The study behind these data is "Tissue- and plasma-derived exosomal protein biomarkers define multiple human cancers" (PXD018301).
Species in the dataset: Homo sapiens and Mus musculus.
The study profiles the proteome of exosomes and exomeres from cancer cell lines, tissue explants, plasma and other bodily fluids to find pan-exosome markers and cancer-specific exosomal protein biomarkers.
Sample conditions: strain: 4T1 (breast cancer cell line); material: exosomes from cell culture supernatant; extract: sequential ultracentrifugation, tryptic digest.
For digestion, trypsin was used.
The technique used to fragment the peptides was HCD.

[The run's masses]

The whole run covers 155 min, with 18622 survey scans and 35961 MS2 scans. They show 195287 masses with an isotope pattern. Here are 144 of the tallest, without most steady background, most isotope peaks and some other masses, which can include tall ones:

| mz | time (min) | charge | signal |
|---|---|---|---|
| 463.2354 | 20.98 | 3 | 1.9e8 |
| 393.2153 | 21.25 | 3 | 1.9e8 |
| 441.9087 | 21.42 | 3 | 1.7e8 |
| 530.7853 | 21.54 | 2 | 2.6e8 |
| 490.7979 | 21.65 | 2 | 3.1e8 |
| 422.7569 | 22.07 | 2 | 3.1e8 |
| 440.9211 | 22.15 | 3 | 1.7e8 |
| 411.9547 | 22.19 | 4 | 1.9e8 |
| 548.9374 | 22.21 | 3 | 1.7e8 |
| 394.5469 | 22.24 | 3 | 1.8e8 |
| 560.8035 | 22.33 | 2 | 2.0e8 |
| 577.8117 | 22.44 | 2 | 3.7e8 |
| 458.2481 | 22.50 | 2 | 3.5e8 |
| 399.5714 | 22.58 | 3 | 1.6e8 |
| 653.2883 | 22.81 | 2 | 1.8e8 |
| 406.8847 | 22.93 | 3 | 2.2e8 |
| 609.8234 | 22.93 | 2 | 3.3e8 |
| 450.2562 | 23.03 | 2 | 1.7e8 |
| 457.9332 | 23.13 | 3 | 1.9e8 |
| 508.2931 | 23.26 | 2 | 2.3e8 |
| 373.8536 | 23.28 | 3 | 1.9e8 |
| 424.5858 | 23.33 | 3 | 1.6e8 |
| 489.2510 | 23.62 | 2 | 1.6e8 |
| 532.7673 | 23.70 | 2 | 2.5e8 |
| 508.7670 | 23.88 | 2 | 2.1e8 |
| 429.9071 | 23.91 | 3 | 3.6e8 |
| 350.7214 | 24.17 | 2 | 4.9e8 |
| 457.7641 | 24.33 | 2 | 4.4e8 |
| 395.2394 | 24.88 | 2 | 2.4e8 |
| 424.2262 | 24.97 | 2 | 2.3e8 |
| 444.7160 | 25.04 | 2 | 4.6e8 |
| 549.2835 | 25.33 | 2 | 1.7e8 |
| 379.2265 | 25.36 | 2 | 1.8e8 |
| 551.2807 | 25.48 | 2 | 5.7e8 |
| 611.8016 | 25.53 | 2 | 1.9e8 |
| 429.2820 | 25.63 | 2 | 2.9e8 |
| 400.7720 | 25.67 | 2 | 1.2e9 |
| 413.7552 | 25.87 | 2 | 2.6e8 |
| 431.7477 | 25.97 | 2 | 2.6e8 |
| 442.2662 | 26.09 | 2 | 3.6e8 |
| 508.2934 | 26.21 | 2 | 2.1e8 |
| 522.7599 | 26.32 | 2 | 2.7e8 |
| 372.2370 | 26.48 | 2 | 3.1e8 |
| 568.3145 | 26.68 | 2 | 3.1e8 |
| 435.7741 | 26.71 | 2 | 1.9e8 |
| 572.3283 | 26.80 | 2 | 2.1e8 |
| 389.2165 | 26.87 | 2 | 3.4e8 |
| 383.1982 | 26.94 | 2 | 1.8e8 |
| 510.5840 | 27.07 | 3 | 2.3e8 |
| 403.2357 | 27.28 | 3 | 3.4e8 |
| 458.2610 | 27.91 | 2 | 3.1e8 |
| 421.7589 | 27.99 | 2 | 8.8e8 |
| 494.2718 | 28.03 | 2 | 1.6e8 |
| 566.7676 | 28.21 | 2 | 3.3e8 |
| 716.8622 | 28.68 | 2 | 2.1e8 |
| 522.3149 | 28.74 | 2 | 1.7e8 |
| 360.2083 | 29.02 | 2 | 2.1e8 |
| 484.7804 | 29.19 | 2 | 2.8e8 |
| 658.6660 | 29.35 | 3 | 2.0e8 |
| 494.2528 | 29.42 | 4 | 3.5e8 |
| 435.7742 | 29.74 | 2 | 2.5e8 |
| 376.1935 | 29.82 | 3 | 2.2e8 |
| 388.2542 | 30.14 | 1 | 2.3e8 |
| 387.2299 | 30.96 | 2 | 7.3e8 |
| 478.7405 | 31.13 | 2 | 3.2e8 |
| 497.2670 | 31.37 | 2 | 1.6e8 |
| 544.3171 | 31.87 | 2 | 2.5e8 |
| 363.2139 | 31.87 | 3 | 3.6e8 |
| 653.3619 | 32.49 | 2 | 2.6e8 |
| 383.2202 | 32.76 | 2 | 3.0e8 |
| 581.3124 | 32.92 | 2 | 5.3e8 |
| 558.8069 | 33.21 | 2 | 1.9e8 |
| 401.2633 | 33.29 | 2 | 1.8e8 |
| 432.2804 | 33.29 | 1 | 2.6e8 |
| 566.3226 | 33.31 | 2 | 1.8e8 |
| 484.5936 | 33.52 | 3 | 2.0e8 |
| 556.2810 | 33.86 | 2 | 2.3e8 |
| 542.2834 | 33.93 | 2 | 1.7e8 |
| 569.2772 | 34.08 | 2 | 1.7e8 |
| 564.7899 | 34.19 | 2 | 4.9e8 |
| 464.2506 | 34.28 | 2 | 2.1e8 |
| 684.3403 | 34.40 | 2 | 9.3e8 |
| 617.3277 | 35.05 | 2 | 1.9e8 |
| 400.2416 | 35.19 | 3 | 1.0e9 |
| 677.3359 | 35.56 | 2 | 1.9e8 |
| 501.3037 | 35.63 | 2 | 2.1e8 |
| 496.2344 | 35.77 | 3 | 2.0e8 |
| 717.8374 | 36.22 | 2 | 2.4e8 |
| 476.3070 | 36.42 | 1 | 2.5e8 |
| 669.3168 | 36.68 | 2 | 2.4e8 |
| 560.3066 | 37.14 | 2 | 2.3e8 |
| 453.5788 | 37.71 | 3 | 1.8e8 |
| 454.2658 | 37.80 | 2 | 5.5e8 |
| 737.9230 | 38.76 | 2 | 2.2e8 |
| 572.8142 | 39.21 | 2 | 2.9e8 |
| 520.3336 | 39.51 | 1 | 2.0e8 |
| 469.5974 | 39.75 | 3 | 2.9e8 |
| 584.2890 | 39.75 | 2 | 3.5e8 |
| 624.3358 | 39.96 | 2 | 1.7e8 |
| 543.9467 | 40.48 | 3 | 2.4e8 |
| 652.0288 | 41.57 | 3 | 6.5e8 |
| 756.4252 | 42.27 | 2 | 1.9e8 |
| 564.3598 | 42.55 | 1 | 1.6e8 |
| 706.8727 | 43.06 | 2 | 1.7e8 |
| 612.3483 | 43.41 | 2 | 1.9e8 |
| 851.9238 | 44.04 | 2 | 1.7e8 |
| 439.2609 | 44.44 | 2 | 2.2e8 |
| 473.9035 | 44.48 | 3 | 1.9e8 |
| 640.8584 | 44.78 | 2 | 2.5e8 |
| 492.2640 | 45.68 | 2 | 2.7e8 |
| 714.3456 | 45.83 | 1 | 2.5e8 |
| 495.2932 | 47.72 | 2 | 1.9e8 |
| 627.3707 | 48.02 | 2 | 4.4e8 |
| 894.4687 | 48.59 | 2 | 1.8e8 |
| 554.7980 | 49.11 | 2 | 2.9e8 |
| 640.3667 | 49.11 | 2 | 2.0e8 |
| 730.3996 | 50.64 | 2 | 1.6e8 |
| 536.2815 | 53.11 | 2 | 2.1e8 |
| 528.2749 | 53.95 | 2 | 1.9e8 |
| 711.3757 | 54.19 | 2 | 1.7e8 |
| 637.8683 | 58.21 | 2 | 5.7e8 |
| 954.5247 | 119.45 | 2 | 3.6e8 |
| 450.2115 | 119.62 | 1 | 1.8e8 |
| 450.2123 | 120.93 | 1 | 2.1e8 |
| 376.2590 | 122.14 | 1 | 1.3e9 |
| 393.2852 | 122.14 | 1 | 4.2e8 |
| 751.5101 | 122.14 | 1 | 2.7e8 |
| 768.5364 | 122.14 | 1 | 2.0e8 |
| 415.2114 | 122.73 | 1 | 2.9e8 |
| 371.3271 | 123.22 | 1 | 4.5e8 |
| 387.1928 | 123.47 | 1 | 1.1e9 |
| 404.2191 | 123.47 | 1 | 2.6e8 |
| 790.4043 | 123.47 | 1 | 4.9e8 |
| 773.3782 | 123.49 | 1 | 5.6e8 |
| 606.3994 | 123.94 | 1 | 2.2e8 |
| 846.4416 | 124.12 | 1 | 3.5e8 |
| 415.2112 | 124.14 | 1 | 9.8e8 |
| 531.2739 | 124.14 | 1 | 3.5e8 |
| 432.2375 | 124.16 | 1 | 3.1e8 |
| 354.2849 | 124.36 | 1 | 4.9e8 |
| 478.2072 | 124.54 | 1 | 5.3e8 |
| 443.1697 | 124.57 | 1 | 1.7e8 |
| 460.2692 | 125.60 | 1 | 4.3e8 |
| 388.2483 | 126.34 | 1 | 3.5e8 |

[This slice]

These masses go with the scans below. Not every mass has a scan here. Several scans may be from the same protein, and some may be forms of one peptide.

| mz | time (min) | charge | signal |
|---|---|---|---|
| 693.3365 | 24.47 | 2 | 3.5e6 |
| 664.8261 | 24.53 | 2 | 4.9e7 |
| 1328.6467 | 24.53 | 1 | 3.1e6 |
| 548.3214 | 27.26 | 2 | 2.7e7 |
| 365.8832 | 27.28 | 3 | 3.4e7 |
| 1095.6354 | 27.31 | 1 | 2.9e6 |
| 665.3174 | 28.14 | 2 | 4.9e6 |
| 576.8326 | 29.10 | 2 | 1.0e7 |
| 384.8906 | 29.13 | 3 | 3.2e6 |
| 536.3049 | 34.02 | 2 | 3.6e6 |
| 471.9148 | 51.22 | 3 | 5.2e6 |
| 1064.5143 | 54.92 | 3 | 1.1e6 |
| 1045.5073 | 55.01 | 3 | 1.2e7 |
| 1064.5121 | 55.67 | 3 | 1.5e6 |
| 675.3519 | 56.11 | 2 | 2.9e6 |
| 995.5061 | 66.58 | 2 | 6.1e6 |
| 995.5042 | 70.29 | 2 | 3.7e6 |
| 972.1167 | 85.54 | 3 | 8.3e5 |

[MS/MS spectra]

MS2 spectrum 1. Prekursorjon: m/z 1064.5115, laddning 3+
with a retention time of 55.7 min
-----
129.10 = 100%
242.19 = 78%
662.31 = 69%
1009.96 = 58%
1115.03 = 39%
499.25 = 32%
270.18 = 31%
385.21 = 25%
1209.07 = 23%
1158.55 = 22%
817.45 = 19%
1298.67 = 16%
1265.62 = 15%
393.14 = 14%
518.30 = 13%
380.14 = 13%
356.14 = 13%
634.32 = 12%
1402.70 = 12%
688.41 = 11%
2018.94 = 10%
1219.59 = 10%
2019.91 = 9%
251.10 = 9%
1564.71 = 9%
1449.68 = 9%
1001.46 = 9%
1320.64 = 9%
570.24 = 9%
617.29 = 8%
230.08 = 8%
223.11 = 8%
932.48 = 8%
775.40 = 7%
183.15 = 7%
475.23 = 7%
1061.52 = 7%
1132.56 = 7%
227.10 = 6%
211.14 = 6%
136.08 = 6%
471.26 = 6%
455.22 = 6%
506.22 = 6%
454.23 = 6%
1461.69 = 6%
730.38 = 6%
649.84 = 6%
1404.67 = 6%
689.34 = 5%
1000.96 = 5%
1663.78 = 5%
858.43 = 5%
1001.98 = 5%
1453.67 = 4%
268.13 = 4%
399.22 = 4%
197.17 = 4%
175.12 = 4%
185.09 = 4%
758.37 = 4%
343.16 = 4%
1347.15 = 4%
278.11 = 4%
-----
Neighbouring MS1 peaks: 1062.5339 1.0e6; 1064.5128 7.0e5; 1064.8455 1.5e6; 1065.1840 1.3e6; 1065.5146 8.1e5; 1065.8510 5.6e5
What it could be: {"(cam)-VLDNYLTSPLPEEVDETSAEDEGISQRK": "70%"}
Fragment matches:
-----
129.10 = 100% a1
242.19 = 78% a2
662.31 = 69% b5
1009.96 = 58% y18²⁺
1115.03 = 39% y20²⁺
499.25 = 32% b4
270.18 = 31% b2
385.21 = 25% b3
1209.07 = 23% y22²⁺
1158.55 = 22% y21²⁺
817.45 = 19% y7
1298.67 = 16% n/a
1265.62 = 15% y23²⁺
393.14 = 14% internal DNY
518.30 = 13% y4
380.14 = 13% n/a
356.14 = 13% internal PEE
634.32 = 12% a5
1402.70 = 12% n/a
688.41 = 11% y6
2018.94 = 10% n/a
1219.59 = 10% y11
2019.91 = 9% n/a
251.10 = 9% n/a
1564.71 = 9% y14
1449.68 = 9% y13
1001.46 = 9% y18-H2O²⁺+i
1320.64 = 9% y12
570.24 = 9% internal PEEVD
617.29 = 8% n/a
230.08 = 8% internal DN
223.11 = 8% n/a
932.48 = 8% y8
775.40 = 7% b6
183.15 = 7% internal PL-CO
475.23 = 7% n/a
1061.52 = 7% y9
1132.56 = 7% y10
227.10 = 6% internal PE
211.14 = 6% internal PL
136.08 = 6% Imm-Y
471.26 = 6% a4
455.22 = 6% internal PEEV
506.22 = 6% internal LDNY
454.23 = 6% n/a
1461.69 = 6% n/a
730.38 = 6% n/a
649.84 = 6% n/a
1404.67 = 6% n/a
689.34 = 5% n/a
1000.96 = 5% y18-H2O²⁺
1663.78 = 5% y15
858.43 = 5% b7-H2O
1001.98 = 5% n/a
1453.67 = 4% n/a
268.13 = 4% n/a
399.22 = 4% internal LTSP
197.17 = 4% n/a
175.12 = 4% n/a
185.09 = 4% internal SP
758.37 = 4% b6-NH3
343.16 = 4% internal LDN
1347.15 = 4% y24²⁺
278.11 = 4% internal NY
-----

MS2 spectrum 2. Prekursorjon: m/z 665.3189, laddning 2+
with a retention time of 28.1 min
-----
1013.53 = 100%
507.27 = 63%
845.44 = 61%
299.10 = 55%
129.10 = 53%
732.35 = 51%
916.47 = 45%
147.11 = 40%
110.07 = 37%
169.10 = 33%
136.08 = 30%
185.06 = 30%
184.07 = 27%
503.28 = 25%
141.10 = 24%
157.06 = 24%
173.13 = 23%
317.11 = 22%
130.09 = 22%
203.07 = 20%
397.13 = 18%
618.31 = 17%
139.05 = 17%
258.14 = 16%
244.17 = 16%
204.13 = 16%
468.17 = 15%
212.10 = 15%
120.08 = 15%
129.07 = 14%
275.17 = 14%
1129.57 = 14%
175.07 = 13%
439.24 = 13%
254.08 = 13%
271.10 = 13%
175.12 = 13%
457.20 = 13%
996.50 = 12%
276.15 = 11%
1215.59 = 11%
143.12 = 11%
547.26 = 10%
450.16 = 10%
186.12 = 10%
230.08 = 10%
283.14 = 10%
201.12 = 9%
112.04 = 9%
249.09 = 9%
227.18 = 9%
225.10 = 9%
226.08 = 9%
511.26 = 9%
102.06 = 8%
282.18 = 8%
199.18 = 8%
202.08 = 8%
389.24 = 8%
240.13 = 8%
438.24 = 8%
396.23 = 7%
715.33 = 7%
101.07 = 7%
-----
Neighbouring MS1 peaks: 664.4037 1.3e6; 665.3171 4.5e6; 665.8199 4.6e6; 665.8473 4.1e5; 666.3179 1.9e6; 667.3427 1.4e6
What it could be: {"NSN(deam)PALNDNLEK": "90%", "N(deam)SNPALNDNLEK": "5%"}
These differ only in where the modification sits.
Fragment matches, assuming the first:
-----
1013.53 = 100% y9
507.27 = 63% y9²⁺
845.44 = 61% y7
299.10 = 55% b3-H2O
129.10 = 53% y1-H2O
732.35 = 51% y6
916.47 = 45% y8
147.11 = 40% y1
110.07 = 37% n/a
169.10 = 33% internal PA
136.08 = 30% n/a
185.06 = 30% b2-NH3
184.07 = 27% b2-H2O
503.28 = 25% y4
141.10 = 24% internal PA-CO
157.06 = 24% n/a
173.13 = 23% n/a
317.11 = 22% b3
130.09 = 22% y1-NH3
203.07 = 20% internal SN(deam)
397.13 = 18% b4-NH3
618.31 = 17% y5
139.05 = 17% n/a
258.14 = 16% y2-H2O
244.17 = 16% n/a
204.13 = 16% n/a
468.17 = 15% b5-NH3
212.10 = 15% n/a
120.08 = 15% n/a
129.07 = 14% n/a
275.17 = 14% n/a
1129.57 = 14% n/a
175.07 = 13% internal SN(deam)-CO
439.24 = 13% n/a
254.08 = 13% n/a
271.10 = 13% n/a
175.12 = 13% n/a
457.20 = 13% internal LNDN
996.50 = 12% y9-NH3
276.15 = 11% y2
1215.59 = 11% y11
143.12 = 11% n/a
547.26 = 10% n/a
450.16 = 10% n/a
186.12 = 10% n/a
230.08 = 10% internal ND
283.14 = 10% n/a
201.12 = 9% n/a
112.04 = 9% n/a
249.09 = 9% n/a
227.18 = 9% n/a
225.10 = 9% n/a
226.08 = 9% n/a
511.26 = 9% n/a
102.06 = 8% Imm-E
282.18 = 8% internal PAL
199.18 = 8% n/a
202.08 = 8% b2
389.24 = 8% y3
240.13 = 8% n/a
438.24 = 8% n/a
396.23 = 7% internal PALN
715.33 = 7% y6-NH3
101.07 = 7% n/a
-----

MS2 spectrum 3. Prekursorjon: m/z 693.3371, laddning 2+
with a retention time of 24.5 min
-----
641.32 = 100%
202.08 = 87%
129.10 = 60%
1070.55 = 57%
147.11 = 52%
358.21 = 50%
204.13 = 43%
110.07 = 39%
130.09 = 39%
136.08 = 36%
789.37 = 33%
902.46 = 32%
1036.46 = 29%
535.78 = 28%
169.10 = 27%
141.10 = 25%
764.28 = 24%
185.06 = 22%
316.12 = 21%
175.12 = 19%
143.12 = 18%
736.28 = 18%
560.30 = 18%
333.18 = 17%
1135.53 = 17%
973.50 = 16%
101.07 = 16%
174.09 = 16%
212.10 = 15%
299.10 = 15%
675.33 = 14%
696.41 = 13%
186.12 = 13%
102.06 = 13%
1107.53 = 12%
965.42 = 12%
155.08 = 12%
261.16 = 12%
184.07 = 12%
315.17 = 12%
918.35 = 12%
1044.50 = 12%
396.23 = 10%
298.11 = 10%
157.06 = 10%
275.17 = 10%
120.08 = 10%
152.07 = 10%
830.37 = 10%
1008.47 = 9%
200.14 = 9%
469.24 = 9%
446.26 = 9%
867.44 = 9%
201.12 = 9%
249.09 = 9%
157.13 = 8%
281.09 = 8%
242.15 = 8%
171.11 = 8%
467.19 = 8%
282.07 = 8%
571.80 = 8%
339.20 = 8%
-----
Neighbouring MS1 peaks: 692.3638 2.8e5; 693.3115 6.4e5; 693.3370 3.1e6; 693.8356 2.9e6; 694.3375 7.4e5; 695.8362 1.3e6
What it could be: {"NSNPALNDNLE(cam)K": "70%"}
Fragment matches:
-----
641.32 = 100% n/a
202.08 = 87% b2
129.10 = 60% y1-H2O
1070.55 = 57% y9
147.11 = 52% y1
358.21 = 50% n/a
204.13 = 43% n/a
110.07 = 39% n/a
130.09 = 39% y1-NH3
136.08 = 36% n/a
789.37 = 33% y6
902.46 = 32% y7
1036.46 = 29% n/a
535.78 = 28% y9²⁺
169.10 = 27% internal PA
141.10 = 25% internal PA-CO
764.28 = 24% n/a
185.06 = 22% b2-NH3
316.12 = 21% b3
175.12 = 19% n/a
143.12 = 18% n/a
736.28 = 18% n/a
560.30 = 18% y4
333.18 = 17% y2
1135.53 = 17% n/a
973.50 = 16% y8
101.07 = 16% n/a
174.09 = 16% a2
212.10 = 15% internal NP
299.10 = 15% b3-NH3
675.33 = 14% y5
696.41 = 13% n/a
186.12 = 13% n/a
102.06 = 13% n/a
1107.53 = 12% n/a
965.42 = 12% n/a
155.08 = 12% n/a
261.16 = 12% n/a
184.07 = 12% b2-H2O
315.17 = 12% y2-H2O
918.35 = 12% n/a
1044.50 = 12% n/a
396.23 = 10% internal NPAL
298.11 = 10% b3-H2O
157.06 = 10% n/a
275.17 = 10% n/a
120.08 = 10% n/a
152.07 = 10% n/a
830.37 = 10% n/a
1008.47 = 9% n/a
200.14 = 9% n/a
469.24 = 9% n/a
446.26 = 9% y3
867.44 = 9% n/a
201.12 = 9% n/a
249.09 = 9% n/a
157.13 = 8% n/a
281.09 = 8% n/a
242.15 = 8% n/a
171.11 = 8% n/a
467.19 = 8% b5-NH3
282.07 = 8% n/a
571.80 = 8% n/a
339.20 = 8% n/a
-----

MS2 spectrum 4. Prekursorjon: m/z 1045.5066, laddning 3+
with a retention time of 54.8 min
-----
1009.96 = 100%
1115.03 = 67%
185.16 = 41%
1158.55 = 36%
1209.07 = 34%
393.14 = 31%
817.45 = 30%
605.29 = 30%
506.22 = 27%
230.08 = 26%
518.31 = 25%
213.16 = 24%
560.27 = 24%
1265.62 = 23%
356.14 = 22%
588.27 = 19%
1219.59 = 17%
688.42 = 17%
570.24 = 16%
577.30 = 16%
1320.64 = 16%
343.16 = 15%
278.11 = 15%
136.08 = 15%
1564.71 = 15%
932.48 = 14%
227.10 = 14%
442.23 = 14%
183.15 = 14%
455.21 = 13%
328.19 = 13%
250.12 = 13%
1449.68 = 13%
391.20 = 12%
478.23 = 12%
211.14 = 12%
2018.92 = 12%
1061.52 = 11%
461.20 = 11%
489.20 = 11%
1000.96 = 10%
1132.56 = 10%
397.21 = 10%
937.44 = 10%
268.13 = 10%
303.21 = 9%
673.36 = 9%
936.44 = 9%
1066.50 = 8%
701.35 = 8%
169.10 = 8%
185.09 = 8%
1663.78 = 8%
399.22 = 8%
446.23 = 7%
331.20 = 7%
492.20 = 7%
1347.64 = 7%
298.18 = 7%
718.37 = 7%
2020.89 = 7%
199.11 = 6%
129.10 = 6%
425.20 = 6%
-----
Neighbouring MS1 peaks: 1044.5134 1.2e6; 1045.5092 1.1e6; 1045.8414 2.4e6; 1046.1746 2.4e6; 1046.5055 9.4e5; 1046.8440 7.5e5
What it could be: {"VLDNYLTSPLPEEVDETSAEDEGISQRK": "99%"}
Fragment matches:
-----
1009.96 = 100% y18²⁺
1115.03 = 67% y20²⁺
185.16 = 41% a2
1158.55 = 36% y21²⁺
1209.07 = 34% y22²⁺
393.14 = 31% internal DNY
817.45 = 30% y7
605.29 = 30% b5
506.22 = 27% internal LDNY
230.08 = 26% internal DN
518.31 = 25% y4
213.16 = 24% b2
560.27 = 24% n/a
1265.62 = 23% y23²⁺
356.14 = 22% internal PEE
588.27 = 19% b5-NH3
1219.59 = 17% y11
688.42 = 17% y6
570.24 = 16% internal PEEVD
577.30 = 16% a5
1320.64 = 16% y12
343.16 = 15% internal LDN
278.11 = 15% internal NY
136.08 = 15% Imm-Y
1564.71 = 15% y14
932.48 = 14% y8
227.10 = 14% internal PE
442.23 = 14% b4
183.15 = 14% internal PL-CO
455.21 = 13% internal PEEV
328.19 = 13% b3
250.12 = 13% internal NY-CO
1449.68 = 13% y13
391.20 = 12% internal NYL
478.23 = 12% n/a
211.14 = 12% internal PL
2018.92 = 12% y18
1061.52 = 11% y9
461.20 = 11% n/a
489.20 = 11% n/a
1000.96 = 10% y18-H2O²⁺
1132.56 = 10% y10
397.21 = 10% n/a
937.44 = 10% n/a
268.13 = 10% n/a
303.21 = 9% n/a
673.36 = 9% n/a
936.44 = 9% y25³⁺
1066.50 = 8% y19²⁺
701.35 = 8% b6-NH3
169.10 = 8% n/a
185.09 = 8% internal SP
1663.78 = 8% y15
399.22 = 8% internal LTSP
446.23 = 7% n/a
331.20 = 7% n/a
492.20 = 7% n/a
1347.64 = 7% n/a
298.18 = 7% internal SPL
718.37 = 7% b6
2020.89 = 7% n/a
199.11 = 6% internal PE-CO
129.10 = 6% y1-H2O
425.20 = 6% b4-NH3
-----

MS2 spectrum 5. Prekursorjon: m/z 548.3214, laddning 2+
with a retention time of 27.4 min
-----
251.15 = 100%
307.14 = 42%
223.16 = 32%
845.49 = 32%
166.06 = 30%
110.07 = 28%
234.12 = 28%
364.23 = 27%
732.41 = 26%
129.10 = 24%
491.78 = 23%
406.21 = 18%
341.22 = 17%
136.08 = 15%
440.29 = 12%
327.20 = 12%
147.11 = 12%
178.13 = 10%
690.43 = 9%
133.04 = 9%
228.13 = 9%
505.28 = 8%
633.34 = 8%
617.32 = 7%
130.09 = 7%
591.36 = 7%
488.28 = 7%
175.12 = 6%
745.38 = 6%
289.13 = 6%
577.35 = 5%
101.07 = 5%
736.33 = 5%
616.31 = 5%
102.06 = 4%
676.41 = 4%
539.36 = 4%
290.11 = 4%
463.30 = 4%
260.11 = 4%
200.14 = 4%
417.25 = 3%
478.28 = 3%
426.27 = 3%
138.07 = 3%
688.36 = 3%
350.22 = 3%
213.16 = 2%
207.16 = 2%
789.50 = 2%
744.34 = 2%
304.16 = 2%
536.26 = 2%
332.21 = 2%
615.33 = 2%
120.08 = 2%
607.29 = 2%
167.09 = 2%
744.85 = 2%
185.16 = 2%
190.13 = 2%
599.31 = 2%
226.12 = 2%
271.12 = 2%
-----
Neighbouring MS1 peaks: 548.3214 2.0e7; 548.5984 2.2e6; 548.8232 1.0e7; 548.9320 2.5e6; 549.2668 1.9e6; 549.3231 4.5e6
What it could be: {"LHIVQVVC(cam)K": "99%"}
Fragment matches:
-----
251.15 = 100% b2
307.14 = 42% y2
223.16 = 32% a2
845.49 = 32% y7
166.06 = 30% n/a
110.07 = 28% Imm-H
234.12 = 28% n/a
364.23 = 27% b3
732.41 = 26% y6
129.10 = 24% y1-H2O
491.78 = 23% y8²⁺
406.21 = 18% y3
341.22 = 17% internal IVQ
136.08 = 15% n/a
440.29 = 12% internal IVQV
327.20 = 12% internal VQV
147.11 = 12% y1
178.13 = 10% n/a
690.43 = 9% b6
133.04 = 9% Imm-C(cam)
228.13 = 9% internal VQ
505.28 = 8% y4
633.34 = 8% y5
617.32 = 7% n/a
130.09 = 7% y1-NH3
591.36 = 7% b5
488.28 = 7% n/a
175.12 = 6% n/a
745.38 = 6% n/a
289.13 = 6% y2-H2O
577.35 = 5% n/a
101.07 = 5% Imm-Q
736.33 = 5% n/a
616.31 = 5% y5-NH3
102.06 = 4% n/a
676.41 = 4% n/a
539.36 = 4% n/a
290.11 = 4% y2-NH3
463.30 = 4% b4
260.11 = 4% internal VC(cam)
200.14 = 4% internal VQ-CO
417.25 = 3% n/a
478.28 = 3% internal HIVQ
426.27 = 3% internal VQVV
138.07 = 3% n/a
688.36 = 3% n/a
350.22 = 3% internal HIV
213.16 = 2% internal IV
207.16 = 2% n/a
789.50 = 2% b7
744.34 = 2% n/a
304.16 = 2% n/a
536.26 = 2% n/a
332.21 = 2% n/a
615.33 = 2% n/a
120.08 = 2% n/a
607.29 = 2% n/a
167.09 = 2% n/a
744.85 = 2% n/a
185.16 = 2% internal IV-CO
190.13 = 2% n/a
599.31 = 2% n/a
226.12 = 2% n/a
271.12 = 2% n/a
-----

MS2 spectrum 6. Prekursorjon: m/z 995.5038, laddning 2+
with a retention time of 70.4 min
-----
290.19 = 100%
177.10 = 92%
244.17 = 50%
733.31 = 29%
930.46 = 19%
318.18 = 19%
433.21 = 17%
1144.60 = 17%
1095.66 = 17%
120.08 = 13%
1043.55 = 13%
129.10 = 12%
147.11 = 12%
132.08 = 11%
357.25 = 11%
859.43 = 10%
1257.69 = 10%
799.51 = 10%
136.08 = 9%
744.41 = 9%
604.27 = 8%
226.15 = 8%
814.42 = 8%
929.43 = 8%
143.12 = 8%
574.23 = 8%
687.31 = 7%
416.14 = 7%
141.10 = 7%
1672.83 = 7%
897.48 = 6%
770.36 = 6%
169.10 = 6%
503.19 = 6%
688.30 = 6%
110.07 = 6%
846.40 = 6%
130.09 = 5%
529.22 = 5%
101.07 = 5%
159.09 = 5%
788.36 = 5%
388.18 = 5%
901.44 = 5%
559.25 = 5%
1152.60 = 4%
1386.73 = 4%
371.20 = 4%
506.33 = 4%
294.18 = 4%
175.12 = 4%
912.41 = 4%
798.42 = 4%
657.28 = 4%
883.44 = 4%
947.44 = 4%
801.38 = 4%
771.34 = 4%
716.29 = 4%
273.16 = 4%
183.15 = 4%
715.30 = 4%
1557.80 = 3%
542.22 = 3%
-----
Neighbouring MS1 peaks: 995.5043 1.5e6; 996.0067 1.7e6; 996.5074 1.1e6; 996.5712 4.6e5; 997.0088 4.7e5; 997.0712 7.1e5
What it could be: {"(cam)-FLDGNELTLADC(cam)NLLPK": "70%"}
Fragment matches:
-----
290.19 = 100% a2
177.10 = 92% a1
244.17 = 50% y2
733.31 = 29% b6
930.46 = 19% y8
318.18 = 19% b2
433.21 = 17% b3
1144.60 = 17% y10
1095.66 = 17% n/a
120.08 = 13% Imm-F
1043.55 = 13% y9
129.10 = 12% y1-H2O
147.11 = 12% y1
132.08 = 11% n/a
357.25 = 11% y3
859.43 = 10% y7
1257.69 = 10% y11
799.51 = 10% n/a
136.08 = 9% n/a
744.41 = 9% y6
604.27 = 8% b5
226.15 = 8% y2-H2O
814.42 = 8% n/a
929.43 = 8% b8-H2O
143.12 = 8% n/a
574.23 = 8% n/a
687.31 = 7% n/a
416.14 = 7% internal DGNE
141.10 = 7% n/a
1672.83 = 7% y15
897.48 = 6% n/a
770.36 = 6% n/a
169.10 = 6% n/a
503.19 = 6% internal DC(cam)NL
688.30 = 6% n/a
110.07 = 6% n/a
846.40 = 6% b7
130.09 = 5% y1-NH3
529.22 = 5% n/a
101.07 = 5% n/a
159.09 = 5% n/a
788.36 = 5% n/a
388.18 = 5% n/a
901.44 = 5% n/a
559.25 = 5% n/a
1152.60 = 4% n/a
1386.73 = 4% y12
371.20 = 4% n/a
506.33 = 4% n/a
294.18 = 4% n/a
175.12 = 4% n/a
912.41 = 4% n/a
798.42 = 4% n/a
657.28 = 4% n/a
883.44 = 4% n/a
947.44 = 4% b8
801.38 = 4% n/a
771.34 = 4% n/a
716.29 = 4% b6-NH3
273.16 = 4% n/a
183.15 = 4% n/a
715.30 = 4% b6-H2O
1557.80 = 3% y14
542.22 = 3% n/a
-----

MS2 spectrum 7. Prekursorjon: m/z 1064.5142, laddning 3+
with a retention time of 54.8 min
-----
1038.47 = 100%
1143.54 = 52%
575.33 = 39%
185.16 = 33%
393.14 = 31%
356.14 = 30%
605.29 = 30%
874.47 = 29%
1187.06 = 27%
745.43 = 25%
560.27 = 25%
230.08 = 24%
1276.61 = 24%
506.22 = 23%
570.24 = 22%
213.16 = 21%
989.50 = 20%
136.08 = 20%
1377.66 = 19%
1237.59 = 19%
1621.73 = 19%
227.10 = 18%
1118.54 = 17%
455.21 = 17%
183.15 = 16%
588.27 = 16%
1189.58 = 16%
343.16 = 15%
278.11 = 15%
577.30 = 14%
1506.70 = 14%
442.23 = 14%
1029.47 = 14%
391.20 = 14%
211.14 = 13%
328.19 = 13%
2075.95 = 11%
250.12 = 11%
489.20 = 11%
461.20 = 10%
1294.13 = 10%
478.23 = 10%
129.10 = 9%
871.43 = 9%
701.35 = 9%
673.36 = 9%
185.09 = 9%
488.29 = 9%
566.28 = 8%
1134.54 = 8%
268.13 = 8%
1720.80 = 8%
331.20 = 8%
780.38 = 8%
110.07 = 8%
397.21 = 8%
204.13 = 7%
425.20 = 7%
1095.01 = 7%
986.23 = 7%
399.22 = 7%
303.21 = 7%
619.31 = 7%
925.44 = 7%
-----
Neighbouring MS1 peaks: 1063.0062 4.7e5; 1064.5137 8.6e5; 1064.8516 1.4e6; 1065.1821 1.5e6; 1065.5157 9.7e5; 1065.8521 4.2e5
What it could be: unknown

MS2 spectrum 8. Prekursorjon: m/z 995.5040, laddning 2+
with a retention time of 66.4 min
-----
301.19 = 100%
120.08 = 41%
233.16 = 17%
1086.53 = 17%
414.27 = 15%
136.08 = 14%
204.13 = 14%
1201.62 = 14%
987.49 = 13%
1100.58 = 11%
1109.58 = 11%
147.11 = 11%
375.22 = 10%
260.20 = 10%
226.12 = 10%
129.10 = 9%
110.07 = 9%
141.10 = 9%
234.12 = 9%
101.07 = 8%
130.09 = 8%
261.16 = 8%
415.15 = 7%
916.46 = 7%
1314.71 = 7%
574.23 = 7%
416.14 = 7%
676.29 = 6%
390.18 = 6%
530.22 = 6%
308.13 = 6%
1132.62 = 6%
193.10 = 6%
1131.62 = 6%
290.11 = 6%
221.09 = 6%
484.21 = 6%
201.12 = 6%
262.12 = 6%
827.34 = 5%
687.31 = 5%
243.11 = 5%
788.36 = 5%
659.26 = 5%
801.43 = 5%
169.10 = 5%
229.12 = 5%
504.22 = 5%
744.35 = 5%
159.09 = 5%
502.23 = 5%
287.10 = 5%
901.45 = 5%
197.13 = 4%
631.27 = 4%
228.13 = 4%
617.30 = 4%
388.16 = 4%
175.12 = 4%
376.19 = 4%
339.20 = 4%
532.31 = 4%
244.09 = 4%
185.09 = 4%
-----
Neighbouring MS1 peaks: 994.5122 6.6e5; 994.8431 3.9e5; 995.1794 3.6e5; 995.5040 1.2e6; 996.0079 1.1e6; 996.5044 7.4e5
What it could be: unidentified

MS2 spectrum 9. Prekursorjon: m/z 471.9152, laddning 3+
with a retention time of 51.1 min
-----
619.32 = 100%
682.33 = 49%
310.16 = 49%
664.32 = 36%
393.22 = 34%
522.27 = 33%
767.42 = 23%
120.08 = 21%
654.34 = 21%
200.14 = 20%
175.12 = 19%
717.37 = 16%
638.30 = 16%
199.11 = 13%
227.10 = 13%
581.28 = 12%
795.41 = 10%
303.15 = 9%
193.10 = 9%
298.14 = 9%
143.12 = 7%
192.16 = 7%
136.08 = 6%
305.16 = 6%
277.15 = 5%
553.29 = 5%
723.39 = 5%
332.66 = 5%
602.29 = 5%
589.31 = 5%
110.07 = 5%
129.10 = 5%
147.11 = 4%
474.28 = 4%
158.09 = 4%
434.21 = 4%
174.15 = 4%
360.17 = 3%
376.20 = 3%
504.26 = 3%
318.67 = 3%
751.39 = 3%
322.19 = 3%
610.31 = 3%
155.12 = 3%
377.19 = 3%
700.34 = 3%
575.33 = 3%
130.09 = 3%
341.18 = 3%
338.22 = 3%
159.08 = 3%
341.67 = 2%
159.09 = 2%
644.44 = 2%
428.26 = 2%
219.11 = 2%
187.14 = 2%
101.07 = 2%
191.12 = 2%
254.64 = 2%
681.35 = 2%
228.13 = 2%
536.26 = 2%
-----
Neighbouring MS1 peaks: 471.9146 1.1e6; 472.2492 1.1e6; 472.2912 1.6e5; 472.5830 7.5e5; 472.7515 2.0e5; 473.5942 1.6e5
What it could be: {"(cam)-YRGFTIPEAFR": "75%"}
Fragment matches:
-----
619.32 = 100% y5
682.33 = 49% b5
310.16 = 49% y5²⁺
664.32 = 36% b5-H2O
393.22 = 34% y3
522.27 = 33% y4
767.42 = 23% a6
120.08 = 21% Imm-F
654.34 = 21% a5
200.14 = 20% n/a
175.12 = 19% y1
717.37 = 16% n/a
638.30 = 16% n/a
199.11 = 13% internal PE-CO
227.10 = 13% internal PE
581.28 = 12% b4
795.41 = 10% b6
303.15 = 9% n/a
193.10 = 9% a1
298.14 = 9% internal PEA
143.12 = 7% n/a
192.16 = 7% n/a
136.08 = 6% Imm-Y
305.16 = 6% y2-NH3
277.15 = 5% n/a
553.29 = 5% a4
723.39 = 5% n/a
332.66 = 5% b5-H2O²⁺
602.29 = 5% y5-NH3
589.31 = 5% n/a
110.07 = 5% n/a
129.10 = 5% n/a
147.11 = 4% n/a
474.28 = 4% n/a
158.09 = 4% y1-NH3
434.21 = 4% b3
174.15 = 4% n/a
360.17 = 3% b2-NH3
376.20 = 3% y3-NH3
504.26 = 3% y4-H2O
318.67 = 3% n/a
751.39 = 3% n/a
322.19 = 3% y2
610.31 = 3% n/a
155.12 = 3% n/a
377.19 = 3% b2
700.34 = 3% n/a
575.33 = 3% n/a
130.09 = 3% n/a
341.18 = 3% n/a
338.22 = 3% n/a
159.08 = 3% n/a
341.67 = 2% b5²⁺
159.09 = 2% n/a
644.44 = 2% n/a
428.26 = 2% n/a
219.11 = 2% internal AF
187.14 = 2% n/a
101.07 = 2% n/a
191.12 = 2% internal AF-CO
254.64 = 2% n/a
681.35 = 2% n/a
228.13 = 2% n/a
536.26 = 2% n/a
-----

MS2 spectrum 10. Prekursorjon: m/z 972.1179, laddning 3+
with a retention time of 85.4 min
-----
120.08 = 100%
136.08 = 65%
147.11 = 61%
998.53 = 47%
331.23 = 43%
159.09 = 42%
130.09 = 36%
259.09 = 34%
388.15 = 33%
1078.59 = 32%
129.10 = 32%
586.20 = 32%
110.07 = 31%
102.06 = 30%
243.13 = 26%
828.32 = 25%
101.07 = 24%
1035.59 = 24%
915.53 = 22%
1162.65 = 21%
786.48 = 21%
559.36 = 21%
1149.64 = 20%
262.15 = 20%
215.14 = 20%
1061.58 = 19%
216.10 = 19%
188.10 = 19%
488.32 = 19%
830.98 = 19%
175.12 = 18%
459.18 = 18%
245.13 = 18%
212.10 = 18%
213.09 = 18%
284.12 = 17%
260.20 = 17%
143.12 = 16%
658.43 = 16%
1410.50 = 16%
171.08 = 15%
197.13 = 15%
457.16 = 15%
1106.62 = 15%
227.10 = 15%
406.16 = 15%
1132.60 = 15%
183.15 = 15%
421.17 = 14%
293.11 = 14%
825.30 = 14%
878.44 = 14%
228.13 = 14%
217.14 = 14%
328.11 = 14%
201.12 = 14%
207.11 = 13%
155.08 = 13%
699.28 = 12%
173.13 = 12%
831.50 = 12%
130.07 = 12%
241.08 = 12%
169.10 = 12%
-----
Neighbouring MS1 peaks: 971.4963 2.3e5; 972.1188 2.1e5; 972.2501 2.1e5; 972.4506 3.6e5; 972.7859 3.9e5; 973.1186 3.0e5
What it could be: {"EEFASTC(cam)PDDEEIELAYEQVAR(cit)ALK": "90%"}
Fragment matches:
-----
120.08 = 100% Imm-F
136.08 = 65% Imm-Y
147.11 = 61% y1
998.53 = 47% n/a
331.23 = 43% y3
159.09 = 42% n/a
130.09 = 36% y1-NH3
259.09 = 34% b2
388.15 = 33% b3-H2O
1078.59 = 32% y9
129.10 = 32% y1-H2O
586.20 = 32% internal PDDEE
110.07 = 31% n/a
102.06 = 30% a1
243.13 = 26% internal EI
828.32 = 25% n/a
101.07 = 24% Imm-Q
1035.59 = 24% n/a
915.53 = 22% y8
1162.65 = 21% n/a
786.48 = 21% y7
559.36 = 21% y5
1149.64 = 20% y10
262.15 = 20% n/a
215.14 = 20% internal EI-CO
1061.58 = 19% y9-NH3
216.10 = 19% n/a
188.10 = 19% n/a
488.32 = 19% y4
830.98 = 19% n/a
175.12 = 18% n/a
459.18 = 18% b4-H2O
245.13 = 18% n/a
212.10 = 18% n/a
213.09 = 18% internal PD
284.12 = 17% n/a
260.20 = 17% y2
143.12 = 16% n/a
658.43 = 16% y6
1410.50 = 16% b12
171.08 = 15% n/a
197.13 = 15% n/a
457.16 = 15% internal PDDE
1106.62 = 15% n/a
227.10 = 15% n/a
406.16 = 15% b3
1132.60 = 15% y10-NH3
183.15 = 15% n/a
421.17 = 14% internal YEQ
293.11 = 14% internal YE
825.30 = 14% n/a
878.44 = 14% n/a
228.13 = 14% internal QV
217.14 = 14% n/a
328.11 = 14% internal PDD
201.12 = 14% n/a
207.11 = 13% n/a
155.08 = 13% n/a
699.28 = 12% n/a
173.13 = 12% n/a
831.50 = 12% n/a
130.07 = 12% n/a
241.08 = 12% b2-H2O
169.10 = 12% n/a
-----

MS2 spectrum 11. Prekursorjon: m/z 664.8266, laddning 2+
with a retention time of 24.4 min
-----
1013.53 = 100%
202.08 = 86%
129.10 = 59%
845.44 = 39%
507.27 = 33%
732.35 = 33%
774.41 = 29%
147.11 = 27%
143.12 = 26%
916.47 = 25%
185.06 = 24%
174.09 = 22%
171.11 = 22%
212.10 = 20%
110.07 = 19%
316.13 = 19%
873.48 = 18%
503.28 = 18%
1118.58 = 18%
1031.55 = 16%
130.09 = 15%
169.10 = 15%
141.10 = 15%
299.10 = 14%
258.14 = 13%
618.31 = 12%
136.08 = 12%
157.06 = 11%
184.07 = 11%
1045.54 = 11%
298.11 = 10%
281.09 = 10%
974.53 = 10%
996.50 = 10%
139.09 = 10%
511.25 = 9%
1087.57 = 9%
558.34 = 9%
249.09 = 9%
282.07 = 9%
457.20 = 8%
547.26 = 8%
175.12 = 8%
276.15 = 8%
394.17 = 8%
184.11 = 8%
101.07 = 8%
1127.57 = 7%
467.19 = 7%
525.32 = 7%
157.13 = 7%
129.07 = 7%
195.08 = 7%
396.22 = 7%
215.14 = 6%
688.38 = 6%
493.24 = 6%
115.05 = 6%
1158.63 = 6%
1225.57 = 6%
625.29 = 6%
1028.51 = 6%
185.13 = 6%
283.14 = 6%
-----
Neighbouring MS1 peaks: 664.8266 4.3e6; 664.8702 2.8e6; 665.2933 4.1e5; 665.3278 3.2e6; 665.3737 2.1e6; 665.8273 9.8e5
Against scan 2, the neutral mass is about 0.98 Da lighter. The peaks in common include that scan's y2, y4, y5, y6, y7, y8, y9 and y9²⁺. Shifted by that mass: that scan's b3 to 316.13.
What it could be: {"NSNPALNDNLEK": "99%"}
Fragment matches:
-----
1013.53 = 100% y9
202.08 = 86% b2
129.10 = 59% y1-H2O
845.44 = 39% y7
507.27 = 33% y9²⁺
732.35 = 33% y6
774.41 = 29% n/a
147.11 = 27% y1
143.12 = 26% n/a
916.47 = 25% y8
185.06 = 24% b2-NH3
174.09 = 22% a2
171.11 = 22% n/a
212.10 = 20% internal NP
110.07 = 19% n/a
316.13 = 19% b3
873.48 = 18% n/a
503.28 = 18% y4
1118.58 = 18% n/a
1031.55 = 16% n/a
130.09 = 15% y1-NH3
169.10 = 15% internal PA
141.10 = 15% internal PA-CO
299.10 = 14% b3-NH3
258.14 = 13% y2-H2O
618.31 = 12% y5
136.08 = 12% n/a
157.06 = 11% n/a
184.07 = 11% b2-H2O
1045.54 = 11% n/a
298.11 = 10% b3-H2O
281.09 = 10% n/a
974.53 = 10% n/a
996.50 = 10% y9-NH3
139.09 = 10% n/a
511.25 = 9% internal PALND
1087.57 = 9% n/a
558.34 = 9% n/a
249.09 = 9% n/a
282.07 = 9% n/a
457.20 = 8% internal LNDN
547.26 = 8% n/a
175.12 = 8% n/a
276.15 = 8% y2
394.17 = 8% n/a
184.11 = 8% internal NP-CO
101.07 = 8% n/a
1127.57 = 7% y10
467.19 = 7% b5-NH3
525.32 = 7% n/a
157.13 = 7% internal AL-CO
129.07 = 7% n/a
195.08 = 7% n/a
396.22 = 7% internal NPAL
215.14 = 6% n/a
688.38 = 6% n/a
493.24 = 6% n/a
115.05 = 6% n/a
1158.63 = 6% n/a
1225.57 = 6% n/a
625.29 = 6% internal PALNDN
1028.51 = 6% n/a
185.13 = 6% internal AL
283.14 = 6% internal NPA
-----

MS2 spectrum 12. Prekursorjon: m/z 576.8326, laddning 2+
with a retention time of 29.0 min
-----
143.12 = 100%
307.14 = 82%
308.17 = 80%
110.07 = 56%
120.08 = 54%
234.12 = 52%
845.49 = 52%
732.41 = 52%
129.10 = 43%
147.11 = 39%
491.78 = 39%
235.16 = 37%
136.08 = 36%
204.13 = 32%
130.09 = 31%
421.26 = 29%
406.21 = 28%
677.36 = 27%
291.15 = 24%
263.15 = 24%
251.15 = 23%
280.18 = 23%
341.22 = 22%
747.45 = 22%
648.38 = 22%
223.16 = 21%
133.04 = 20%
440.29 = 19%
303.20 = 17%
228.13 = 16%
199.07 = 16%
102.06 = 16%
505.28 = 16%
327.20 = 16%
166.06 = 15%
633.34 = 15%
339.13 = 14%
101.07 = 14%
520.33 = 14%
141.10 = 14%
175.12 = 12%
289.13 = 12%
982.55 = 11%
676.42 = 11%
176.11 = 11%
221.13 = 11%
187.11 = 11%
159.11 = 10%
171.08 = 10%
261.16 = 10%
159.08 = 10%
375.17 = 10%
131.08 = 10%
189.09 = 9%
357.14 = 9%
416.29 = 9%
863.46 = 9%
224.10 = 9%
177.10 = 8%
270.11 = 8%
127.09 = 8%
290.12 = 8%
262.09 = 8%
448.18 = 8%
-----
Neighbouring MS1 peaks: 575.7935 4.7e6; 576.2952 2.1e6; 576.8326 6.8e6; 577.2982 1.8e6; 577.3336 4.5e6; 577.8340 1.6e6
Compared with scan 5, this peptide measures about 57.02 Da heavier. The peaks in common include scan 5's y1, y2, y3, y4, y5, y6, y7 and y8²⁺. Shifted by that mass: that scan's b2 to 308.17, b3 to 421.26, b4 to 520.33, b5 to 648.38, b6 to 747.45.
What it could be: {"(cam)-LHIVQVVC(cam)K": "85%"}
Fragment matches:
-----
143.12 = 100% a1
307.14 = 82% y2
308.17 = 80% b2
110.07 = 56% Imm-H
120.08 = 54% n/a
234.12 = 52% n/a
845.49 = 52% y7
732.41 = 52% y6
129.10 = 43% y1-H2O
147.11 = 39% y1
491.78 = 39% y8²⁺
235.16 = 37% n/a
136.08 = 36% n/a
204.13 = 32% n/a
130.09 = 31% y1-NH3
421.26 = 29% b3
406.21 = 28% y3
677.36 = 27% n/a
291.15 = 24% n/a
263.15 = 24% n/a
251.15 = 23% internal HI
280.18 = 23% a2
341.22 = 22% internal IVQ
747.45 = 22% b6
648.38 = 22% b5
223.16 = 21% internal HI-CO
133.04 = 20% Imm-C(cam)
440.29 = 19% internal IVQV
303.20 = 17% n/a
228.13 = 16% internal VQ
199.07 = 16% n/a
102.06 = 16% n/a
505.28 = 16% y4
327.20 = 16% internal VQV
166.06 = 15% n/a
633.34 = 15% y5
339.13 = 14% n/a
101.07 = 14% Imm-Q
520.33 = 14% b4
141.10 = 14% n/a
175.12 = 12% n/a
289.13 = 12% y2-H2O
982.55 = 11% y8
676.42 = 11% n/a
176.11 = 11% n/a
221.13 = 11% n/a
187.11 = 11% n/a
159.11 = 10% n/a
171.08 = 10% n/a
261.16 = 10% n/a
159.08 = 10% n/a
375.17 = 10% n/a
131.08 = 10% n/a
189.09 = 9% n/a
357.14 = 9% n/a
416.29 = 9% n/a
863.46 = 9% n/a
224.10 = 9% n/a
177.10 = 8% n/a
270.11 = 8% n/a
127.09 = 8% n/a
290.12 = 8% y2-NH3
262.09 = 8% n/a
448.18 = 8% n/a
-----

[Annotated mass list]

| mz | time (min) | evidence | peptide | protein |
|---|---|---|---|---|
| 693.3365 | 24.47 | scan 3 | NSNPALNDNLE(cam)K (uncertain) | Clic1, if the peptide is right |
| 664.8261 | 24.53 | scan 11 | NSNPALNDNLEK | Clic1 |
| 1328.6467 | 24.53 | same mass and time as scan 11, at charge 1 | NSNPALNDNLEK | Clic1 |
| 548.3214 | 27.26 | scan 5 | LHIVQVVC(cam)K | Clic1 |
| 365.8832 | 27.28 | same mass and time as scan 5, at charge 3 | LHIVQVVC(cam)K | Clic1 |
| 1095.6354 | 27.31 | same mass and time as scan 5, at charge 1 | LHIVQVVC(cam)K | Clic1 |
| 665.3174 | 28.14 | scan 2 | NSN(deam)PALNDNLEK (site uncertain) | Clic1 |
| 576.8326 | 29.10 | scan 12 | (cam)-LHIVQVVC(cam)K | Clic1 |
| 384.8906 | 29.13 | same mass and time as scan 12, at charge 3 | (cam)-LHIVQVVC(cam)K | Clic1 |
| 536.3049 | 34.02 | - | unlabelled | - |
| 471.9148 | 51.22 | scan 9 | (cam)-YRGFTIPEAFR (uncertain) | Clic1, if the peptide is right |
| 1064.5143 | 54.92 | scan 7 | unlabelled | - |
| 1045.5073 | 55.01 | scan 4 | VLDNYLTSPLPEEVDETSAEDEGISQRK | Clic1 |
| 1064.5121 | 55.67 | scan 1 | (cam)-VLDNYLTSPLPEEVDETSAEDEGISQRK (uncertain) | Clic1, if the peptide is right |
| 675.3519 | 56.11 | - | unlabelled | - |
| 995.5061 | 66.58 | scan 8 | unlabelled | - |
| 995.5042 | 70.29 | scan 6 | (cam)-FLDGNELTLADC(cam)NLLPK (uncertain) | Clic1, if the peptide is right |
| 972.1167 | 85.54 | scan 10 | EEFASTC(cam)PDDEEIELAYEQVAR(cit)ALK | Clic1 |

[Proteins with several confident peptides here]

- Scans 2, 4, 5, 10, 11 and 12: 4 peptides of Chloride intracellular channel protein 1 (Clic1, Q9Z1Q5). These scans cover residues 120-131, 139-166, 184-192 and 217-241 of its 241 residues. Scans 1, 3, 6 and 9 may belong here too.